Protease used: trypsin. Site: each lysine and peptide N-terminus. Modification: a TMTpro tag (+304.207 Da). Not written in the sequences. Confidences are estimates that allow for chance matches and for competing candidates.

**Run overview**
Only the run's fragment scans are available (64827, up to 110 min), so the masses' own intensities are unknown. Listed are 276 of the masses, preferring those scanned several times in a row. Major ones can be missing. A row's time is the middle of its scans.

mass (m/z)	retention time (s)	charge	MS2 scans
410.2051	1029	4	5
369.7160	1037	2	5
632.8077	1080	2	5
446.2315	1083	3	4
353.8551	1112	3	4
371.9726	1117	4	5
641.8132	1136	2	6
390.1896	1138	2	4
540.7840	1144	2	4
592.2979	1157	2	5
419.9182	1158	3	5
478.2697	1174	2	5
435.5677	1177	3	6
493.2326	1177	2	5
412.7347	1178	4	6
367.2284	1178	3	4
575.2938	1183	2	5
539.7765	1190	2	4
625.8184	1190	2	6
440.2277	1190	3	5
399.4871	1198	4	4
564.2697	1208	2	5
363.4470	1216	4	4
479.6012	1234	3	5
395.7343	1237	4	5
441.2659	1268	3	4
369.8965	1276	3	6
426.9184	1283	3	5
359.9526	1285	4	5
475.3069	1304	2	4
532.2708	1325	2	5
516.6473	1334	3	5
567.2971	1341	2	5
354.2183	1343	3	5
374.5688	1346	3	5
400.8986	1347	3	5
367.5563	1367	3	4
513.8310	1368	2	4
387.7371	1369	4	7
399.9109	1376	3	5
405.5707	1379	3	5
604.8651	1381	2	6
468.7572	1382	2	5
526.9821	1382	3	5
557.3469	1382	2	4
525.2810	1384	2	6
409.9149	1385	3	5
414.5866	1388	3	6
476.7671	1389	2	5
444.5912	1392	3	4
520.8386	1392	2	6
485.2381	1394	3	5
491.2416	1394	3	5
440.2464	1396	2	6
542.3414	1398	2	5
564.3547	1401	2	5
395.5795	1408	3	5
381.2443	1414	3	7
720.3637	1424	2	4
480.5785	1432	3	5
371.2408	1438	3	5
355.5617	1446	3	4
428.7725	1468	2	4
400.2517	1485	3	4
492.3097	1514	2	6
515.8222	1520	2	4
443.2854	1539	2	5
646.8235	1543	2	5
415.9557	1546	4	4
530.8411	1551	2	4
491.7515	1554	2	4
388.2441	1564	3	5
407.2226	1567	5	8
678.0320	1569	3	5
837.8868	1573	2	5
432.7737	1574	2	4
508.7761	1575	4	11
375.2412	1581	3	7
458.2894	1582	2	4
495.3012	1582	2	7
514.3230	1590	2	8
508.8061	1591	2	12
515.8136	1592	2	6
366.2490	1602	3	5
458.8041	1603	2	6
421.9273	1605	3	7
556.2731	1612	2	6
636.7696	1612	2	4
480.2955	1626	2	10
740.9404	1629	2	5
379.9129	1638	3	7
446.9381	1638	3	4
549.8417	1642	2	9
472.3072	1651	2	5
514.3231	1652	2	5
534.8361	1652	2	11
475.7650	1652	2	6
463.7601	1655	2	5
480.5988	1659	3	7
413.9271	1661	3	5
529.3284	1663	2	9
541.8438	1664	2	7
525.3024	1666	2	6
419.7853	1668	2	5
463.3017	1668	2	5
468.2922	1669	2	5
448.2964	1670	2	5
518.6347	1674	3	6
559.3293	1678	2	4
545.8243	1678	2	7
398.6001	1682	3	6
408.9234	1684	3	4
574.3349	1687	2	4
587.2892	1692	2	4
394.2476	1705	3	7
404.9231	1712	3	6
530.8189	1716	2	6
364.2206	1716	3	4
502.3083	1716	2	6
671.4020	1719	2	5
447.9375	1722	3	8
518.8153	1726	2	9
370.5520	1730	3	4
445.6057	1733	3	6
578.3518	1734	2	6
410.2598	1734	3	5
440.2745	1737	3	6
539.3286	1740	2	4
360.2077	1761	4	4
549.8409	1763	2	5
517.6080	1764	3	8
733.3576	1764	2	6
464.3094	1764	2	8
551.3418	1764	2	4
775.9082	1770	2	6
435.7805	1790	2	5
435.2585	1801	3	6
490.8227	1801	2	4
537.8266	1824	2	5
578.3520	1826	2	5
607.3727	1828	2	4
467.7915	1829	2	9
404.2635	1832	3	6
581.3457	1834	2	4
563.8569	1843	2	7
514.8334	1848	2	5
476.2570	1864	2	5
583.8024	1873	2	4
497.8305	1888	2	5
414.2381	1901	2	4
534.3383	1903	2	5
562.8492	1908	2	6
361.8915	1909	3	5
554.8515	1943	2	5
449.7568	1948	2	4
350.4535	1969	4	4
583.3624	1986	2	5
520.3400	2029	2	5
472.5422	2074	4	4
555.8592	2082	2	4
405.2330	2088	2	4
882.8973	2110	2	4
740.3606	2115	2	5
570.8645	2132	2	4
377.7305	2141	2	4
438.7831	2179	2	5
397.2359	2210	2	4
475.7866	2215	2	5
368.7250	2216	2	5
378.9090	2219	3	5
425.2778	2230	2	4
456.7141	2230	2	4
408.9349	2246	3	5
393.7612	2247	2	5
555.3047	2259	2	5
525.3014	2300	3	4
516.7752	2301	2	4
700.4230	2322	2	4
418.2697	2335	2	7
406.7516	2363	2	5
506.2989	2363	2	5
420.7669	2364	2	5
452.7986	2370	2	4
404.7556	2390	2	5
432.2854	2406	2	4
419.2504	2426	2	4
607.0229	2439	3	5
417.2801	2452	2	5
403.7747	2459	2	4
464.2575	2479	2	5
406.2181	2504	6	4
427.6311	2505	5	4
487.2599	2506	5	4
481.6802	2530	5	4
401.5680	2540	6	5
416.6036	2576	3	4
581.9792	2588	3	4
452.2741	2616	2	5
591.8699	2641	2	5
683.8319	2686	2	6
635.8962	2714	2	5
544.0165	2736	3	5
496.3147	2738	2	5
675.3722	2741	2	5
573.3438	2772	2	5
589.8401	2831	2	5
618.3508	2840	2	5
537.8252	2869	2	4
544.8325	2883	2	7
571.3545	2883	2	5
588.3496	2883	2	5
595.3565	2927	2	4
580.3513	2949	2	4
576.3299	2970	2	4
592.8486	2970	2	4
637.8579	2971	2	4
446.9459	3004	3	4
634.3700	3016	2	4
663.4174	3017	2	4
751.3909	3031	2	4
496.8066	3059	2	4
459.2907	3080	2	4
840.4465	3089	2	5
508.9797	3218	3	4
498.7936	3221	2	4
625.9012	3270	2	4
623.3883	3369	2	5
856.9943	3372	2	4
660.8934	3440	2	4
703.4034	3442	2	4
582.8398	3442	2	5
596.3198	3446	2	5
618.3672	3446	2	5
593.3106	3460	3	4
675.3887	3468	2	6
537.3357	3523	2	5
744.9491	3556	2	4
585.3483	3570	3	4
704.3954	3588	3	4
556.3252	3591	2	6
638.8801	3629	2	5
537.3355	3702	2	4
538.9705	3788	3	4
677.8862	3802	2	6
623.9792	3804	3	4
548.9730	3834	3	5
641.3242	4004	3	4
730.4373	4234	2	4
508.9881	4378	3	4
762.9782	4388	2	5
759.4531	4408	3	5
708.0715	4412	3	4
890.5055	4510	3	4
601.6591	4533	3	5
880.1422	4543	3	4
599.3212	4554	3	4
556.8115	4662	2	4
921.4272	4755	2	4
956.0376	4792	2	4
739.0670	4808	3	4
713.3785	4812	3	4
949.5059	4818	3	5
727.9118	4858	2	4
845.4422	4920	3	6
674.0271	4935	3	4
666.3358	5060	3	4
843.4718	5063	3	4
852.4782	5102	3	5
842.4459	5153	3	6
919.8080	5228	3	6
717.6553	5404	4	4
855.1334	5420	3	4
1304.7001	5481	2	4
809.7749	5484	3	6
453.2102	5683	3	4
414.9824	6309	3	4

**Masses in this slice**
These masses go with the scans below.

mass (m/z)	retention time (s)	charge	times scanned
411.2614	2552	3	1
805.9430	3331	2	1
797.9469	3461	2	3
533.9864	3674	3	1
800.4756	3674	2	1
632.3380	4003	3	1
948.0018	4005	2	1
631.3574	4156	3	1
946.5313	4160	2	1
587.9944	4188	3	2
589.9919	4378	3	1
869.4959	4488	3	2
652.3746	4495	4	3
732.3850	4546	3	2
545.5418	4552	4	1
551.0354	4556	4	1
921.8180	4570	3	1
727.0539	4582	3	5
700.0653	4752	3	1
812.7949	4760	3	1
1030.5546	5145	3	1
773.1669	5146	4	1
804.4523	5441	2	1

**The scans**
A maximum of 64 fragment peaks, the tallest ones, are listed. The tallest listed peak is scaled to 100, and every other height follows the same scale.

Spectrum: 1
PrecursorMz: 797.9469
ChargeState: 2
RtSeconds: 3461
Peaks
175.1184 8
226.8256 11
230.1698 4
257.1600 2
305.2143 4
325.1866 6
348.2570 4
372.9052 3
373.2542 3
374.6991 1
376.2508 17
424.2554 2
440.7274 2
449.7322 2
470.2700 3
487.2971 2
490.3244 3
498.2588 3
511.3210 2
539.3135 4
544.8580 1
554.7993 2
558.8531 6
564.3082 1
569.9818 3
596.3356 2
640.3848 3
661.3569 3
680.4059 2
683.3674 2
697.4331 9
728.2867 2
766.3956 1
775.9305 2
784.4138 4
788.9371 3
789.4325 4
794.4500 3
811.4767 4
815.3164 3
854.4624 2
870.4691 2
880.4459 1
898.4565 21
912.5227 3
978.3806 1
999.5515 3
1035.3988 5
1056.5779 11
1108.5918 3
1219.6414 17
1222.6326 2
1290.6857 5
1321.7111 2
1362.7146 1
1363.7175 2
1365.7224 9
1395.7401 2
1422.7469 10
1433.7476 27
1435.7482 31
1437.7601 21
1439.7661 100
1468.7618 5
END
Shortlist:
1. AYGSTNPINVVR | 99%
Fragment ions: 175.1184 y1 | 257.1600 y2-17 | 305.2143 whole tag | 325.1866 NPI internal | 348.2570 a1 | 373.2542 y3 | 376.2508 b1 | 424.2554 PINV internal | 470.2700 y4-17 | 487.2971 y4 | 511.3210 a2 | 539.3135 b2 | 596.3356 b3 | 680.4059 y6-17 | 683.3674 b4 | 697.4331 y6 | 784.4138 b5 | 788.9371 precursor-18^2+ | 789.4325 precursor-17^2+ | 794.4500 y7-17 | 811.4767 y7 | 880.4459 b6-18 | 898.4565 b6 | 912.5227 y8 | 999.5515 y9 | 1056.5779 y10 | 1108.5918 b8 | 1219.6414 y11 | 1222.6326 b9 | 1321.7111 b10

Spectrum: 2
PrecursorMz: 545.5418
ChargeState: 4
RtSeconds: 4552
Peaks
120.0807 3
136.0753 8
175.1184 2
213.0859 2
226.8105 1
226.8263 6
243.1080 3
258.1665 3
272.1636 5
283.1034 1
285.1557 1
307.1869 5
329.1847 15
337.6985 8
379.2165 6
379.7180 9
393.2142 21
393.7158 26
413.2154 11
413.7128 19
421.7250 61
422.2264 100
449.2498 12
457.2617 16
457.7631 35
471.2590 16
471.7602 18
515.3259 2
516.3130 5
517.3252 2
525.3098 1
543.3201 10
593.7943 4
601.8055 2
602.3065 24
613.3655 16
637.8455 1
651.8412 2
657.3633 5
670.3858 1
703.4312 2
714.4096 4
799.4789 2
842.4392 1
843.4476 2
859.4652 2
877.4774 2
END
Shortlist:
1. THNQGVFDVYTPDILR | 99%
Fragment ions: 120.0807 immonium F | 136.0753 immonium Y | 175.1184 y1 | 213.0859 PD internal | 243.1080 NQ internal | 272.1636 b2^2+ | 285.1557 QGV internal | 307.1869 y5^2+ | 329.1847 b3^2+ | 393.2142 b4^2+ | 413.2154 b5-17^2+ | 421.7250 b5^2+ | 471.2590 b6^2+ | 471.7602 b6^2+ isotope | 515.3259 a2 | 516.3130 y4 | 525.3098 b2-18 | 543.3201 b2 | 593.7943 b8-17^2+ | 602.3065 b8^2+ | 613.3655 y5 | 651.8412 b9^2+ | 657.3633 b3 | 714.4096 y6 | 842.4392 b5 | 859.4652 y7-18 | 877.4774 y7

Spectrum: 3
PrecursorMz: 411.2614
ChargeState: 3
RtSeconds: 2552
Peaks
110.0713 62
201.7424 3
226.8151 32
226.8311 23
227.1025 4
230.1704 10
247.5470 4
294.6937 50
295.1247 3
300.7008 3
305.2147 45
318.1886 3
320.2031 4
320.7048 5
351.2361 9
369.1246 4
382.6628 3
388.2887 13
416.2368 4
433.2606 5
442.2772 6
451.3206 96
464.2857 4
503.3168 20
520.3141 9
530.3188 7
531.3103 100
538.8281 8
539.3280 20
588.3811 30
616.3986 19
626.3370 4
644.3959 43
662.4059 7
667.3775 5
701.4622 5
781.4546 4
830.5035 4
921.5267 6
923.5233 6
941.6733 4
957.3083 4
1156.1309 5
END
Shortlist: no peptide assigned

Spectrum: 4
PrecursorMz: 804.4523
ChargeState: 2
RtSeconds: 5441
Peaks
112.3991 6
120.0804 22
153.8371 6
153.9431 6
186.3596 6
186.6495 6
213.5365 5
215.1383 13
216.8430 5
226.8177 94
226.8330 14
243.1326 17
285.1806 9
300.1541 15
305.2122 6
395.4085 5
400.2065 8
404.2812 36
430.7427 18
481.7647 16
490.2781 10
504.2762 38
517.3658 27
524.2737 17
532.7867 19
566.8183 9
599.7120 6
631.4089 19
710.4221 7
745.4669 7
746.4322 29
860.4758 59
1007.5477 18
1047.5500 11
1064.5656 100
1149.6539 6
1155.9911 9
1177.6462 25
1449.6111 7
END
Shortlist:
1. VINDNFGIIEGL | 99%
Fragment ions: 120.0804 immonium F | 215.1383 IE-28 internal | 243.1326 IE internal | 300.1541 y3-18 | 305.2122 whole tag | 404.2812 b1 | 517.3658 b2 | 631.4089 b3 | 746.4322 b4 | 860.4758 b5 | 1007.5477 b6 | 1047.5500 b7-17 | 1064.5656 b7 | 1149.6539 a8 | 1177.6462 b8

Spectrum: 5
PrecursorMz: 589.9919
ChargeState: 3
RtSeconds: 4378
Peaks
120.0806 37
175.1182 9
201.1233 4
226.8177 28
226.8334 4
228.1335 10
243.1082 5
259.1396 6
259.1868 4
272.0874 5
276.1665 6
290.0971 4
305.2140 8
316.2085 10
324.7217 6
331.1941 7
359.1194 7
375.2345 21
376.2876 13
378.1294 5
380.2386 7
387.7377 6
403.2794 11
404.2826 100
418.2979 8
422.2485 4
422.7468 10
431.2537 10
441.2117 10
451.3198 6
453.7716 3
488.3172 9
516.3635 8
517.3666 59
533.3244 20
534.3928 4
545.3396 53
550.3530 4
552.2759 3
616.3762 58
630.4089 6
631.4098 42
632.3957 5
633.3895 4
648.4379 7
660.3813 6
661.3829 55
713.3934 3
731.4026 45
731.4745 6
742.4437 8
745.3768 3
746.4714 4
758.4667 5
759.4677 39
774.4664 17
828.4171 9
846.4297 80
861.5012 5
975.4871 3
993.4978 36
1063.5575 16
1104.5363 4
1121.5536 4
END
Shortlist:
1. VQEIRGYDQVTR | 45%
Fragment ions: 175.1182 y1 | 259.1396 y2-17 | 276.1665 y2 | 305.2140 whole tag | 375.2345 y3 | 376.2876 a1 | 404.2826 b1 | 633.3895 a3 | 661.3829 b3 | 746.4714 a4 | 774.4664 b4

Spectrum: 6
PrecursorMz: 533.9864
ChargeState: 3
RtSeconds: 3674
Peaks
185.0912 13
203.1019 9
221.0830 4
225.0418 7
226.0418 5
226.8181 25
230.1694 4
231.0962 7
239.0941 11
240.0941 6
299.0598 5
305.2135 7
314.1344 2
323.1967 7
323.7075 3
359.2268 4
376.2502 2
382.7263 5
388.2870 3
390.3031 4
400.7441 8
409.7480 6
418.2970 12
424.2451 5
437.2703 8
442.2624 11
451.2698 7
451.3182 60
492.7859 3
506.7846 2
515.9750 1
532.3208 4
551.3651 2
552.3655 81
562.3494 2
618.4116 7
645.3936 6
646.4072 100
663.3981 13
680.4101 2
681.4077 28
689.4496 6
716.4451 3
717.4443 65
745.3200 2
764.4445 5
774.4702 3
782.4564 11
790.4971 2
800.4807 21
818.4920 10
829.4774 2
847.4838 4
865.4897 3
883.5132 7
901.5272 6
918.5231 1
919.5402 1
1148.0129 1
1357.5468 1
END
Shortlist:
1. IDLATTETK | 99%
Fragment ions: 185.0912 TT-18 internal | 203.1019 TT internal | 231.0962 TE internal | 305.2135 whole tag | 382.7263 y4-18^2+ | 390.3031 a1 | 418.2970 b1 | 451.3182 y1 | 552.3655 y2 | 618.4116 a3 | 646.4072 b3 | 663.3981 y3-18 | 681.4077 y3 | 689.4496 a4 | 717.4443 b4 | 764.4445 y4-18 | 782.4564 y4 | 790.4971 a5 | 800.4807 b5-18 | 818.4920 b5 | 865.4897 y5-18 | 901.5272 b6-18 | 919.5402 b6

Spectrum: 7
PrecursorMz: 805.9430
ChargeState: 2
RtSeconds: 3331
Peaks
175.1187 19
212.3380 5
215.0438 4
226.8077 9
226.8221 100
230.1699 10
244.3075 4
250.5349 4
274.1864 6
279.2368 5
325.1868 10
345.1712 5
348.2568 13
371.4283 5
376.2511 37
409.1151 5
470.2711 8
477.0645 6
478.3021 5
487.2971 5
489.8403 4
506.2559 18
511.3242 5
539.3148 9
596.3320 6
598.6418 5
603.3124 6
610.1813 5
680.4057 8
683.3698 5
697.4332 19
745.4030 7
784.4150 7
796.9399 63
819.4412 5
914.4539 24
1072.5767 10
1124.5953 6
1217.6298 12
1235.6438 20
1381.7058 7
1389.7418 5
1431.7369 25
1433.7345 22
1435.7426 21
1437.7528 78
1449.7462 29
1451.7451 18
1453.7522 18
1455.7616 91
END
Shortlist: not identified

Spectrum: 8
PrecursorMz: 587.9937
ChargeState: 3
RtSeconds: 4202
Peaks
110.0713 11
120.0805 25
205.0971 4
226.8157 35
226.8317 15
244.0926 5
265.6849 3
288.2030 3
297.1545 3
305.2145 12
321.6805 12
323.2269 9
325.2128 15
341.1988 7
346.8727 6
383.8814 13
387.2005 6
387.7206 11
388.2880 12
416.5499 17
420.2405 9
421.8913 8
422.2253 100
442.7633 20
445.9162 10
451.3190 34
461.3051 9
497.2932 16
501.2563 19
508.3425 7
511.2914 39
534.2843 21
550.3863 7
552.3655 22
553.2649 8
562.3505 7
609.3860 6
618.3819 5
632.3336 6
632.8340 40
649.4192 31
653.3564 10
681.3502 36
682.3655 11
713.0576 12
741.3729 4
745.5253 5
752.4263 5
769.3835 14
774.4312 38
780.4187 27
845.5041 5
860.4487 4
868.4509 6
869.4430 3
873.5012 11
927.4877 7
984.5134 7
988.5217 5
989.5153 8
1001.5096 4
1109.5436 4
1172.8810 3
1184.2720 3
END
Shortlist:
1. DNFVFGEPTK | 99%
Fragment ions: 120.0805 immonium F | 305.2145 whole tag | 325.2128 y3^2+ | 420.2405 b1 | 451.3190 y1 | 534.2843 b2 | 552.3655 y2 | 649.4192 y3 | 653.3564 a3 | 681.3502 b3 | 752.4263 a4 | 780.4187 b4 | 927.4877 b5 | 984.5134 b6

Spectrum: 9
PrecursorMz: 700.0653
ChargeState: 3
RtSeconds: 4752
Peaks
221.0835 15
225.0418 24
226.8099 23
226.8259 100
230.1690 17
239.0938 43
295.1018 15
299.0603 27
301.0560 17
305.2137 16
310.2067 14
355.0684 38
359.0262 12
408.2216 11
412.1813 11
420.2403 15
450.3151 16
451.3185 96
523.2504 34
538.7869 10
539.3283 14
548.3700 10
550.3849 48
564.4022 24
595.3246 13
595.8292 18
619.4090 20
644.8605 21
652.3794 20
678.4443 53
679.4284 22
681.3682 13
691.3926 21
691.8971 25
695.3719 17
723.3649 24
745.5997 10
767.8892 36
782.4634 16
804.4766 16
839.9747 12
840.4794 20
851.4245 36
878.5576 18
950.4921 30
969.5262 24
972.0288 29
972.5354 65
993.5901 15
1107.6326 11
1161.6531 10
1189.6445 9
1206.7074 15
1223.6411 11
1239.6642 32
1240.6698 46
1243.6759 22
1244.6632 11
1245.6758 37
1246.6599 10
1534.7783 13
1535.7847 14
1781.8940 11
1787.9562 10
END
Shortlist:
1. DDRNITGIVMDLK | 99%
Fragment ions: 305.2137 whole tag | 420.2403 b1 | 451.3185 y1 | 538.7869 b7^2+ | 564.4022 y2 | 595.3246 b8^2+ | 595.8292 b8^2+ isotope | 644.8605 b9^2+ | 679.4284 y3 | 767.8892 b11^2+ | 782.4634 y11^2+ | 839.9747 y12^2+ | 840.4794 y12^2+ isotope | 1161.6531 a8 | 1189.6445 b8 | 1534.7783 b11 | 1535.7847 b11 isotope

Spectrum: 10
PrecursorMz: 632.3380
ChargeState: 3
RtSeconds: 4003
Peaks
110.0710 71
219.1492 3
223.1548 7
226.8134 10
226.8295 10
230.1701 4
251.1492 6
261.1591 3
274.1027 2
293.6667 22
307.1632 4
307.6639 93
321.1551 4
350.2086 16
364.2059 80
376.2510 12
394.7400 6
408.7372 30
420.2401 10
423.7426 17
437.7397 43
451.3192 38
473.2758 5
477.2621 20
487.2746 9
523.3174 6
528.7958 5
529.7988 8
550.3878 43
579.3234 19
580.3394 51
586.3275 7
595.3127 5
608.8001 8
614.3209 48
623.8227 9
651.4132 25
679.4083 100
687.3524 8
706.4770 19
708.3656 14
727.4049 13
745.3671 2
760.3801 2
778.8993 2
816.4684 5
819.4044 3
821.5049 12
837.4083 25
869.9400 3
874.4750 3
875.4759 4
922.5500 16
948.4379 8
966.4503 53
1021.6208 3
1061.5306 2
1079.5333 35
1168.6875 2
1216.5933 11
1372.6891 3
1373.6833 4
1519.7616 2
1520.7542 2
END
Shortlist:
1. AFGVHIEEEGLAYR | 99%
Fragment ions: 110.0710 immonium H | 223.1548 HI-28 internal | 251.1492 HI internal | 321.1551 y2-17 | 376.2510 b1 | 408.7372 b5^2+ | 523.3174 b2 | 529.7988 b7^2+ | 579.3234 y5 | 580.3394 b3 | 608.8001 y10^2+ | 651.4132 a4 | 679.4083 b4 | 687.3524 b10^2+ | 708.3656 y6 | 760.3801 y13^2+ | 816.4684 b5 | 819.4044 y7-18 | 837.4083 y7 | 948.4379 y8-18 | 966.4503 y8 | 1061.5306 y9-18 | 1079.5333 y9 | 1216.5933 y10 | 1372.6891 y12 | 1373.6833 y12 isotope | 1519.7616 y13 | 1520.7542 y13 isotope

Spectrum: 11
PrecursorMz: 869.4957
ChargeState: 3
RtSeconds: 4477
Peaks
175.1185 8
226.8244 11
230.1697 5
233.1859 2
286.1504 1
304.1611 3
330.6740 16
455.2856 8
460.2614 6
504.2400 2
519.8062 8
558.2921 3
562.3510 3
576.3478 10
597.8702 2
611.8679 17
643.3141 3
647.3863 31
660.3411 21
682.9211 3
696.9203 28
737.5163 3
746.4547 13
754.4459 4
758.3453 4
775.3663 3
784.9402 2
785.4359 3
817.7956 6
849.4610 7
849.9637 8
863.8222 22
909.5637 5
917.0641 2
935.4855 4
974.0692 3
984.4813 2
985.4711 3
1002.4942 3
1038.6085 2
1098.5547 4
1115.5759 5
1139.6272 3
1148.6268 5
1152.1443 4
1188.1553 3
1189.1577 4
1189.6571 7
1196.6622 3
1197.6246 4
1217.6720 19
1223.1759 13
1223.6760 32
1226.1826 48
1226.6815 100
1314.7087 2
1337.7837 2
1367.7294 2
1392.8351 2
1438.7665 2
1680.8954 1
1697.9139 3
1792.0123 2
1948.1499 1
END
Shortlist:
1. KGDEIAAVVLQVDAERER | 99%
Fragment ions: 175.1185 y1 | 286.1504 y2-18 | 304.1611 y2 | 330.6740 y5^2+ | 455.2856 b3^2+ | 460.2614 y3 | 519.8062 b4^2+ | 558.2921 y9^2+ | 576.3478 b5^2+ | 611.8679 b6^2+ | 643.3141 y5-17 | 647.3863 b7^2+ | 660.3411 y5 | 696.9203 b8^2+ | 737.5163 b1 | 746.4547 b9^2+ | 758.3453 y6-17 | 775.3663 y6 | 784.9402 y14^2+ | 785.4359 y14^2+ isotope | 849.4610 y15^2+ | 849.9637 y15^2+ isotope | 863.8222 precursor-17^3+ | 909.5637 b3 | 935.4855 y17^2+ | 974.0692 b13^2+ | 984.4813 y8-18 | 985.4711 y8-17 | 1002.4942 y8 | 1038.6085 b4 | 1098.5547 y9-17 | 1115.5759 y9 | 1197.6246 y10-17 | 1367.7294 y12-17 | 1392.8351 b8 | 1438.7665 y13-17 | 1680.8954 y15-17 | 1697.9139 y15

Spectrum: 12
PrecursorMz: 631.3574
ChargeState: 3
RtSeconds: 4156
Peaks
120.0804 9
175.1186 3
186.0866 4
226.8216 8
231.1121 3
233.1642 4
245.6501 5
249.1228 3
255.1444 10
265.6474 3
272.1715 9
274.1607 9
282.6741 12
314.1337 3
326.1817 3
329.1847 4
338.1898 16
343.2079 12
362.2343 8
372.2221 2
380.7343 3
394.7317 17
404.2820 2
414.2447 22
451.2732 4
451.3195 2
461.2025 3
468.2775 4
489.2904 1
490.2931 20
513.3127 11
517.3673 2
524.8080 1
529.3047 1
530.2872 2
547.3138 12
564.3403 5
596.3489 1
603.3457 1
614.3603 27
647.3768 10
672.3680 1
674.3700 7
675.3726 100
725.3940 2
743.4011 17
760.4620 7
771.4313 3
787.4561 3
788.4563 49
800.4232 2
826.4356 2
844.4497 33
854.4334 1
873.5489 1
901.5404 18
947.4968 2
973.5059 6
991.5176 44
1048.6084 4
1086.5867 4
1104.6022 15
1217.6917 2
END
Shortlist:
1. GQGQILFTETVAAPR | 99%
Fragment ions: 120.0804 immonium F | 175.1186 y1 | 186.0866 QG internal | 231.1121 FT-18 internal | 249.1228 FT internal | 255.1444 y2-17 | 272.1715 y2 | 326.1817 y3-17 | 343.2079 y3 | 362.2343 b1 | 414.2447 y4 | 490.2931 b2 | 513.3127 y5 | 529.3047 b3-18 | 530.2872 b3-17 | 547.3138 b3 | 596.3489 y6-18 | 614.3603 y6 | 647.3768 a4 | 675.3726 b4 | 725.3940 y7-18 | 743.4011 y7 | 760.4620 a5 | 771.4313 b5-17 | 788.4563 b5 | 826.4356 y8-18 | 844.4497 y8 | 873.5489 a6 | 901.5404 b6 | 973.5059 y9-18 | 991.5176 y9 | 1048.6084 b7 | 1086.5867 y10-18 | 1104.6022 y10 | 1217.6917 y11

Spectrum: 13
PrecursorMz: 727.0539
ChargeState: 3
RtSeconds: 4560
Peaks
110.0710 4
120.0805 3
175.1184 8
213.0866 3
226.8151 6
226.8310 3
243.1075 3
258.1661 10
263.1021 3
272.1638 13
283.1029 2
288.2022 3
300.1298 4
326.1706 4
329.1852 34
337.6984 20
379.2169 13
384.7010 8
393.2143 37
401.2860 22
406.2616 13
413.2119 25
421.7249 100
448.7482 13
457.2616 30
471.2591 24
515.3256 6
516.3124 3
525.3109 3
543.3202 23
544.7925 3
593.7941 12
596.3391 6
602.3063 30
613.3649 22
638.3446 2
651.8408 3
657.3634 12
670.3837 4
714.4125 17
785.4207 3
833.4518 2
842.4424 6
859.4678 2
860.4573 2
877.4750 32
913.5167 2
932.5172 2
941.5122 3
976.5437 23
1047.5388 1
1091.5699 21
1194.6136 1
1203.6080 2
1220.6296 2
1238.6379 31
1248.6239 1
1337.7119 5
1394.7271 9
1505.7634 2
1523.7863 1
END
The same neutral mass as scan 2, in a different charge state and at about the same time. Shared peaks include scan 2's b6^2+, b8^2+, b9^2+, y1, y4, y5, y6 and y7.
Shortlist:
1. THNQGVFDVYTPDILR | 99%
Fragment ions: 110.0710 immonium H | 120.0805 immonium F | 175.1184 y1 | 213.0866 PD internal | 243.1075 NQ internal | 263.1021 FD internal | 272.1638 b2^2+ | 288.2022 y2 | 300.1298 NQG internal | 326.1706 PDI internal | 329.1852 b3^2+ | 384.7010 b4-17^2+ | 393.2143 b4^2+ | 401.2860 y3 | 406.2616 b1 | 413.2119 b5-17^2+ | 421.7249 b5^2+ | 471.2591 b6^2+ | 515.3256 a2 | 516.3124 y4 | 525.3109 b2-18 | 543.3202 b2 | 544.7925 b7^2+ | 593.7941 b8-17^2+ | 596.3391 y5-17 | 602.3063 b8^2+ | 613.3649 y5 | 651.8408 b9^2+ | 657.3634 b3 | 714.4125 y6 | 785.4207 b4 | 842.4424 b5 | 859.4678 y7-18 | 860.4573 y7-17 | 877.4750 y7 | 913.5167 a6 | 941.5122 b6 | 976.5437 y8 | 1091.5699 y9 | 1203.6080 b8 | 1220.6296 y10-18 | 1238.6379 y10 | 1337.7119 y11 | 1394.7271 y12 | 1505.7634 y13-17

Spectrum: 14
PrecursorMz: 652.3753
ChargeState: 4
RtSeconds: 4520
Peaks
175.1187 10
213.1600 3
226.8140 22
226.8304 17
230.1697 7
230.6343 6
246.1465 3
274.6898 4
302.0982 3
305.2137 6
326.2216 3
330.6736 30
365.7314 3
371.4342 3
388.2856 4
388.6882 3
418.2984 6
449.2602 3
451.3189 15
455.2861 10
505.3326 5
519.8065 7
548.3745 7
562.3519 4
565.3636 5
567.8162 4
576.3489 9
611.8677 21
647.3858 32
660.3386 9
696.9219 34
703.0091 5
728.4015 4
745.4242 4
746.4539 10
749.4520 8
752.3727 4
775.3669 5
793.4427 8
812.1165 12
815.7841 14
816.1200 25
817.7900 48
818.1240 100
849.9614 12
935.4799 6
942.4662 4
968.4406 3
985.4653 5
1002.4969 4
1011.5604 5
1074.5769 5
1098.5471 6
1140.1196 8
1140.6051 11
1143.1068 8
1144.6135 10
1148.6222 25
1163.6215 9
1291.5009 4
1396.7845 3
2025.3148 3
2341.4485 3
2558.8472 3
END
Same neutral mass as scan 11, in a different charge state. The peaks in common include scan 11's b8^2+, b9^2+, y1, y5, y5^2+, y6, y8 and y17^2+.
Shortlist:
1. KGDEIAAVVLQVDAERER | 99%
Fragment ions: 175.1187 y1 | 230.6343 y3^2+ | 302.0982 GDE internal | 305.2137 whole tag | 330.6736 y5^2+ | 455.2861 b3^2+ | 519.8065 b4^2+ | 576.3489 b5^2+ | 611.8677 b6^2+ | 647.3858 b7^2+ | 660.3386 y5 | 696.9219 b8^2+ | 728.4015 y13^2+ | 746.4539 b9^2+ | 775.3669 y6 | 935.4799 y17^2+ | 985.4653 y8-17 | 1002.4969 y8 | 1098.5471 y9-17

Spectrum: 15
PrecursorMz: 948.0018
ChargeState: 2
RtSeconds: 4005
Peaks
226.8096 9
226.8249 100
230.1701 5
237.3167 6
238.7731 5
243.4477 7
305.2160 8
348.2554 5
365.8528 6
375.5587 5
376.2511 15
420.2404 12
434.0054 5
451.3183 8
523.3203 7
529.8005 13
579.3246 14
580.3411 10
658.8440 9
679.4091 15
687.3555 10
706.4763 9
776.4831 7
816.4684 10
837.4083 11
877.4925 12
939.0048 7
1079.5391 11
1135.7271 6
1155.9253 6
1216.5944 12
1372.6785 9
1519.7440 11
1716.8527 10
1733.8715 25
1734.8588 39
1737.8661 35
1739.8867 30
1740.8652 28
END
Same neutral mass as scan 10, at another charge and at about the same time. Shared peaks include scan 10's b7^2+, b10^2+, y5, y7, y9, y10, y12 and y13.
Shortlist:
1. AFGVHIEEEGLAYR | 99%
Fragment ions: 305.2160 whole tag | 348.2554 a1 | 376.2511 b1 | 523.3203 b2 | 529.8005 b7^2+ | 579.3246 y5 | 580.3411 b3 | 658.8440 b9^2+ | 679.4091 b4 | 687.3555 b10^2+ | 816.4684 b5 | 837.4083 y7 | 939.0048 precursor-18^2+ | 1079.5391 y9 | 1216.5944 y10 | 1372.6785 y12 | 1519.7440 y13

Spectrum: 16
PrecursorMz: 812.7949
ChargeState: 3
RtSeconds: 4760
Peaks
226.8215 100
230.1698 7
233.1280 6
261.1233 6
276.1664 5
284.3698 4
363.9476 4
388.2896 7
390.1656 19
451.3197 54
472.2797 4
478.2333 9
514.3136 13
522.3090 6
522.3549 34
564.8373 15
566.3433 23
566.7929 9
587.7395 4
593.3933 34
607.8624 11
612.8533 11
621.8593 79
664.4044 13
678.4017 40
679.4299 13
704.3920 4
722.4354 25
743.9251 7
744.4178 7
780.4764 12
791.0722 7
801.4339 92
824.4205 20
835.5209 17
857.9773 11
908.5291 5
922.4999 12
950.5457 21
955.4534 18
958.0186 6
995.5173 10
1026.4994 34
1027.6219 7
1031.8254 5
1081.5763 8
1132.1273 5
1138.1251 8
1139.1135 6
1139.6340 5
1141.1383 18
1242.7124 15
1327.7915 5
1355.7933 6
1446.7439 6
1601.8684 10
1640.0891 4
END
Shortlist:
1. RNLPIETNIMDLEAAK | 99%
Fragment ions: 451.3197 y1 | 514.3136 b6^2+ | 522.3549 y2 | 564.8373 b7^2+ | 593.3933 y3 | 612.8533 b8-18^2+ | 621.8593 b8^2+ | 678.4017 b9^2+ | 722.4354 y4 | 743.9251 b10^2+ | 801.4339 b11^2+ | 835.5209 y5 | 857.9773 b12^2+ | 922.4999 b13^2+ | 950.5457 y6 | 958.0186 b14^2+ | 1027.6219 b6 | 1242.7124 b8 | 1355.7933 b9 | 1601.8684 b11
Further peaks fit a co-eluting peptide: NGFSNMAPYELQTLDK/3 at m/z 812.76, with 566.3433 y2 | 679.4299 y3 | 780.4764 y4 | 824.4205 b5 | 1026.4994 b7

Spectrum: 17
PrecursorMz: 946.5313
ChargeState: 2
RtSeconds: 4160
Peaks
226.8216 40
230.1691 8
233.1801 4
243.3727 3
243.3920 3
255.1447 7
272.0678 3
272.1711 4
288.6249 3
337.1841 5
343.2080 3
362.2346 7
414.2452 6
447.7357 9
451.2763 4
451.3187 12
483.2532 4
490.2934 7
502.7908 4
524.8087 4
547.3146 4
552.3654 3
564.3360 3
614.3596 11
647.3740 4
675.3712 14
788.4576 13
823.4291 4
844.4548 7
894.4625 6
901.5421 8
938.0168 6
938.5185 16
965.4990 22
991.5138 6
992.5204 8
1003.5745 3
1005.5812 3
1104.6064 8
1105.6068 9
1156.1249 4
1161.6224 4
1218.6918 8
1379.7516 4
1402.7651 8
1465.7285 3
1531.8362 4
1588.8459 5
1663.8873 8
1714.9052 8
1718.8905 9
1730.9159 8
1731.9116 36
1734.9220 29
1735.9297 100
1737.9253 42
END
The same neutral mass as scan 12, in a different charge state and at about the same time. Recurring here: scan 12's b6, y2, y3, y4, y6, y8, y9 and y10.
Shortlist:
1. GQGQILFTETVAAPR | 99%
Fragment ions: 255.1447 y2-17 | 272.1711 y2 | 343.2080 y3 | 362.2346 b1 | 414.2452 y4 | 490.2934 b2 | 547.3146 b3 | 614.3596 y6 | 647.3740 a4 | 675.3712 b4 | 788.4576 b5 | 844.4548 y8 | 901.5421 b6 | 938.0168 precursor-17^2+ | 991.5138 y9 | 1104.6064 y10 | 1105.6068 y10 isotope | 1379.7516 b10 | 1402.7651 y13 | 1531.8362 b12-18

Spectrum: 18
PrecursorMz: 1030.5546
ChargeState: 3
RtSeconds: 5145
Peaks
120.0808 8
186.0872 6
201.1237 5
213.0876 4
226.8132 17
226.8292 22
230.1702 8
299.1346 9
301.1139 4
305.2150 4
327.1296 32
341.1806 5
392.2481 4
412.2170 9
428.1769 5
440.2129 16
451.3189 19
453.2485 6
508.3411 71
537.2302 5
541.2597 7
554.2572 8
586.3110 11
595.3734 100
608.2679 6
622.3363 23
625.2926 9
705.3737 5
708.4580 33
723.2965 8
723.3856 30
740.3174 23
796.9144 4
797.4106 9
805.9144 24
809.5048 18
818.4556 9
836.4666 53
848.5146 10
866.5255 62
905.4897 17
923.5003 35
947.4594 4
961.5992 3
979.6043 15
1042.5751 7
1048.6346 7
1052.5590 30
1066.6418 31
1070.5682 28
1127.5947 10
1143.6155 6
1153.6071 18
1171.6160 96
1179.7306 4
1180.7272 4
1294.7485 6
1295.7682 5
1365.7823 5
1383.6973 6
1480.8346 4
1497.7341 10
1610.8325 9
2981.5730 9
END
Shortlist:
1. STETLSFTPDNINADISLGTLSGK | 99%
Fragment ions: 120.0808 immonium F | 186.0872 NA internal | 201.1237 LS internal | 213.0876 PD internal | 301.1139 NAD internal | 305.2150 whole tag | 327.1296 PDN internal | 392.2481 b1 | 428.1769 TPDN internal | 440.2129 PDNI internal | 451.3189 y1 | 508.3411 y2 | 554.2572 PDNIN internal | 595.3734 y3 | 622.3363 b3 | 625.2926 PDNINA internal | 705.3737 b4-18 | 708.4580 y4 | 723.3856 b4 | 809.5048 y5 | 818.4556 b5-18 | 836.4666 b5 | 848.5146 y6-18 | 866.5255 y6 | 905.4897 b6-18 | 923.5003 b6 | 961.5992 y7-18 | 979.6043 y7 | 1042.5751 a7 | 1048.6346 y8-18 | 1052.5590 b7-18 | 1066.6418 y8 | 1070.5682 b7 | 1127.5947 y19^2+ | 1143.6155 a8 | 1153.6071 b8-18 | 1171.6160 b8 | 1179.7306 y9 | 1180.7272 y9 isotope | 1294.7485 y10 | 1365.7823 y11 | 1383.6973 b10 | 1497.7341 b11 | 1610.8325 b12

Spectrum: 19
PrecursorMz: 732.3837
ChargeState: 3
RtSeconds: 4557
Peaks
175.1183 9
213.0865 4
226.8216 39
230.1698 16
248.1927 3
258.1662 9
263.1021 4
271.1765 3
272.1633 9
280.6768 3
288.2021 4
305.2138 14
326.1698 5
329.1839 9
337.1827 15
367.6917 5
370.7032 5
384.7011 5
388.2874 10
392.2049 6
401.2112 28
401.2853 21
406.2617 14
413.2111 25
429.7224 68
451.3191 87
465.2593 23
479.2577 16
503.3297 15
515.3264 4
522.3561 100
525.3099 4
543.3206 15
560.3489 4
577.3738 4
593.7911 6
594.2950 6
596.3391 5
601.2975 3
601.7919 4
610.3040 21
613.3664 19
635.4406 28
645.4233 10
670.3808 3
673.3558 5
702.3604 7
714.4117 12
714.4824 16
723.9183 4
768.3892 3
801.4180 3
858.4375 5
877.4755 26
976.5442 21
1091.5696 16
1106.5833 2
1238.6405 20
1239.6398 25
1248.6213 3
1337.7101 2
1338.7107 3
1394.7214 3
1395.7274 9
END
Shortlist: no reliable match

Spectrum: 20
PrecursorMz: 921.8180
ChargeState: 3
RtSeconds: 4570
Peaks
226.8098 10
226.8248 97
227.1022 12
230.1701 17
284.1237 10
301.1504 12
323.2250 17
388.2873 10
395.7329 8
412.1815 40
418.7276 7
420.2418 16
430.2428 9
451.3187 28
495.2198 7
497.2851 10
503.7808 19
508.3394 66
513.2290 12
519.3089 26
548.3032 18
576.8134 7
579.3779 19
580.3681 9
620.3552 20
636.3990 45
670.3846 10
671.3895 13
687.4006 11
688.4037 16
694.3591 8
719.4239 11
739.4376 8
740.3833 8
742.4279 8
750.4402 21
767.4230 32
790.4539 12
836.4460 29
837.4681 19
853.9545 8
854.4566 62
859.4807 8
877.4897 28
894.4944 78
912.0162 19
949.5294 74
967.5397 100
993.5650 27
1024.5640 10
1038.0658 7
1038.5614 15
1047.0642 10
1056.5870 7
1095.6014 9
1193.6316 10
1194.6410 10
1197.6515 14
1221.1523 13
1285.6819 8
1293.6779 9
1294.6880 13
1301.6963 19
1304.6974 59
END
Shortlist:
1. DVTFSLPEGQTSGFVGSNGAGK | 99%
Fragment ions: 227.1022 PE internal | 284.1237 PEG internal | 412.1815 PEGQ internal | 420.2418 b1 | 451.3187 y1 | 497.2851 y8^2+ | 508.3394 y2 | 513.2290 PEGQT internal | 519.3089 b2 | 579.3779 y3 | 620.3552 b3 | 636.3990 y4 | 750.4402 y5 | 767.4230 b4 | 836.4460 b5-18 | 837.4681 y6 | 854.4566 b5 | 894.4944 y7 | 949.5294 b6-18 | 967.5397 b6 | 993.5650 y8 | 1193.6316 b8 | 1194.6410 b8 isotope | 1197.6515 y10

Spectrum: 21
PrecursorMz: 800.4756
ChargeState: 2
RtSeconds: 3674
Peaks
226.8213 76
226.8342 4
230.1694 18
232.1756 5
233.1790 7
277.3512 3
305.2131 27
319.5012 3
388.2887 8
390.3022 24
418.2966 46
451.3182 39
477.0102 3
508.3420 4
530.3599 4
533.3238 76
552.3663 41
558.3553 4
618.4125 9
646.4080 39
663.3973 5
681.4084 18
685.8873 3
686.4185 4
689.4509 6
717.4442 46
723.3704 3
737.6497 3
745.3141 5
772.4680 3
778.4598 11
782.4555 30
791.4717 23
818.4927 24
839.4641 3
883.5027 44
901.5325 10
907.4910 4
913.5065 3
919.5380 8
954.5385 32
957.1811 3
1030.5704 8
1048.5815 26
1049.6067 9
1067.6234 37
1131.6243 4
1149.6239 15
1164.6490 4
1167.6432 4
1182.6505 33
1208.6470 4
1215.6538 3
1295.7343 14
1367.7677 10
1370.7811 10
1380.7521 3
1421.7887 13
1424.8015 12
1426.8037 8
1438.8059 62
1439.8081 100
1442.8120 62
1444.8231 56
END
The same neutral mass as scan 6, at another charge and at about the same time. The peaks in common include that scan's b3, b4, b5, b6, y1, y2, y3 and y4.
Shortlist:
1. IDLATTETK | 99%
Fragment ions: 305.2131 whole tag | 390.3022 a1 | 418.2966 b1 | 451.3182 y1 | 533.3238 b2 | 552.3663 y2 | 618.4125 a3 | 646.4080 b3 | 663.3973 y3-18 | 681.4084 y3 | 689.4509 a4 | 717.4442 b4 | 782.4555 y4 | 791.4717 precursor-18^2+ | 818.4927 b5 | 883.5027 y5 | 901.5325 b6-18 | 919.5380 b6 | 954.5385 y6 | 1030.5704 b7-18 | 1048.5815 b7 | 1049.6067 y7-18 | 1067.6234 y7 | 1131.6243 b8-18 | 1149.6239 b8 | 1164.6490 y8-18 | 1182.6505 y8

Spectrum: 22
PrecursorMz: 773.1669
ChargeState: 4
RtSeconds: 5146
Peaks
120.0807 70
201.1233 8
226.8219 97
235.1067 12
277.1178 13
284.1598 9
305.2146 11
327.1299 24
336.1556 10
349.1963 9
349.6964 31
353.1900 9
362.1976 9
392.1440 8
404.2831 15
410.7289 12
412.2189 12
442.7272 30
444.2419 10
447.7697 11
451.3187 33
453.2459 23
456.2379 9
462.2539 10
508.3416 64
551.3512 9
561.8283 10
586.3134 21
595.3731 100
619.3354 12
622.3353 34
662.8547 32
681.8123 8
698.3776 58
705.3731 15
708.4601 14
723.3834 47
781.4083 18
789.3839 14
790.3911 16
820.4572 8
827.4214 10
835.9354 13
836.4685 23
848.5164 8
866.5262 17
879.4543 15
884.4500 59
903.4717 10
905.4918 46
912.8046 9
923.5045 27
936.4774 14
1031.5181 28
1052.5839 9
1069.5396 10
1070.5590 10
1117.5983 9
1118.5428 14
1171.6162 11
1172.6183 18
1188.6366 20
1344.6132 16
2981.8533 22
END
Same neutral mass as scan 18, at another charge and at about the same time. The peaks in common include scan 18's b6, b7, b8, y1, y2, y3, y4 and y6.
Shortlist:
1. STETLSFTPDNINADISLGTLSGK | 90%
Fragment ions: 120.0807 immonium F | 305.2146 whole tag | 327.1299 PDN internal | 336.1556 SFT internal | 451.3187 y1 | 508.3416 y2 | 595.3731 y3 | 622.3353 b3 | 705.3731 b4-18 | 708.4601 y4 | 723.3834 b4 | 836.4685 b5 | 848.5164 y6-18 | 866.5262 y6 | 905.4918 b6-18 | 923.5045 b6 | 1070.5590 b7 | 1171.6162 b8

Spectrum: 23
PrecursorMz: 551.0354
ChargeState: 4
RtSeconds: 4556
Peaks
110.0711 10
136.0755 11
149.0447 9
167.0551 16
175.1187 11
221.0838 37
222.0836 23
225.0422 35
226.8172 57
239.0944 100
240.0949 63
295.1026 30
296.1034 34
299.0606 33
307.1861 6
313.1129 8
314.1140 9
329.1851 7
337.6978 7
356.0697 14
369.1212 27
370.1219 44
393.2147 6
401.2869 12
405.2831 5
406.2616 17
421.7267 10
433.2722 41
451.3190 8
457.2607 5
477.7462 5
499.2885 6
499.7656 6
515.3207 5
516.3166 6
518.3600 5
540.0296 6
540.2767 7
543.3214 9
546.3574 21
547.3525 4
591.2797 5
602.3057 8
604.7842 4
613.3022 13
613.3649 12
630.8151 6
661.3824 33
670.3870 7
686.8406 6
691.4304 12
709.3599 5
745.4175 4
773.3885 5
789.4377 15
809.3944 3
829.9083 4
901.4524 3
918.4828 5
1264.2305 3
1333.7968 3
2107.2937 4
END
Relative to scan 13, this peptide measures about 21.97 Da heavier. The peaks in common include scan 13's b2, b3^2+, b4^2+, b5^2+, y1, y3, y4 and y5. Moved by the same mass, divided by the ion's charge: that scan's b8^2+ to 613.3022.
Shortlist:
1. THNQGVFDVYTPDILR, carrying a sodium ion in place of a proton (+21.982 Da) at an undetermined site | 90%
Fragment ions: 110.0711 immonium H | 136.0755 immonium Y | 175.1187 y1 | 307.1861 y5^2+ | 329.1851 b3^2+ | 393.2147 b4^2+ | 401.2869 y3 | 406.2616 b1 | 421.7267 b5^2+ | 499.2885 y4-17 | 515.3207 a2 | 516.3166 y4 | 543.3214 b2 | 604.7842 b8-17^2+ | 613.3022 b8^2+ | 613.3649 y5 | 630.8151 y10^2+ | 829.9083 y14^2+

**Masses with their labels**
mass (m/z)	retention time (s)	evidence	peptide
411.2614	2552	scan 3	not assigned
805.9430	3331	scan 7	not assigned
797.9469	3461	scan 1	AYGSTNPINVVR
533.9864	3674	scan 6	IDLATTETK
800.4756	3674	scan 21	IDLATTETK
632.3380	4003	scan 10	AFGVHIEEEGLAYR
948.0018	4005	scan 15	AFGVHIEEEGLAYR
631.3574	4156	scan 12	GQGQILFTETVAAPR
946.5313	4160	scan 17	GQGQILFTETVAAPR
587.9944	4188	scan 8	DNFVFGEPTK
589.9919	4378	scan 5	VQEIRGYDQVTR (only a guess)
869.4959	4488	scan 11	KGDEIAAVVLQVDAERER
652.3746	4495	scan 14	KGDEIAAVVLQVDAERER
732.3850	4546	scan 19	not assigned
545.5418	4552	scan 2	THNQGVFDVYTPDILR
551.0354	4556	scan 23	THNQGVFDVYTPDILR with a sodium ion in place of a proton (+21.982 Da) (unlocalised)
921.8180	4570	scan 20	DVTFSLPEGQTSGFVGSNGAGK
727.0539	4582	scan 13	THNQGVFDVYTPDILR
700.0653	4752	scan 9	DDRNITGIVMDLK
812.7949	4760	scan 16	RNLPIETNIMDLEAAK
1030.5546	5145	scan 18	STETLSFTPDNINADISLGTLSGK
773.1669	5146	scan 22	STETLSFTPDNINADISLGTLSGK
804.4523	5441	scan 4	VINDNFGIIEGL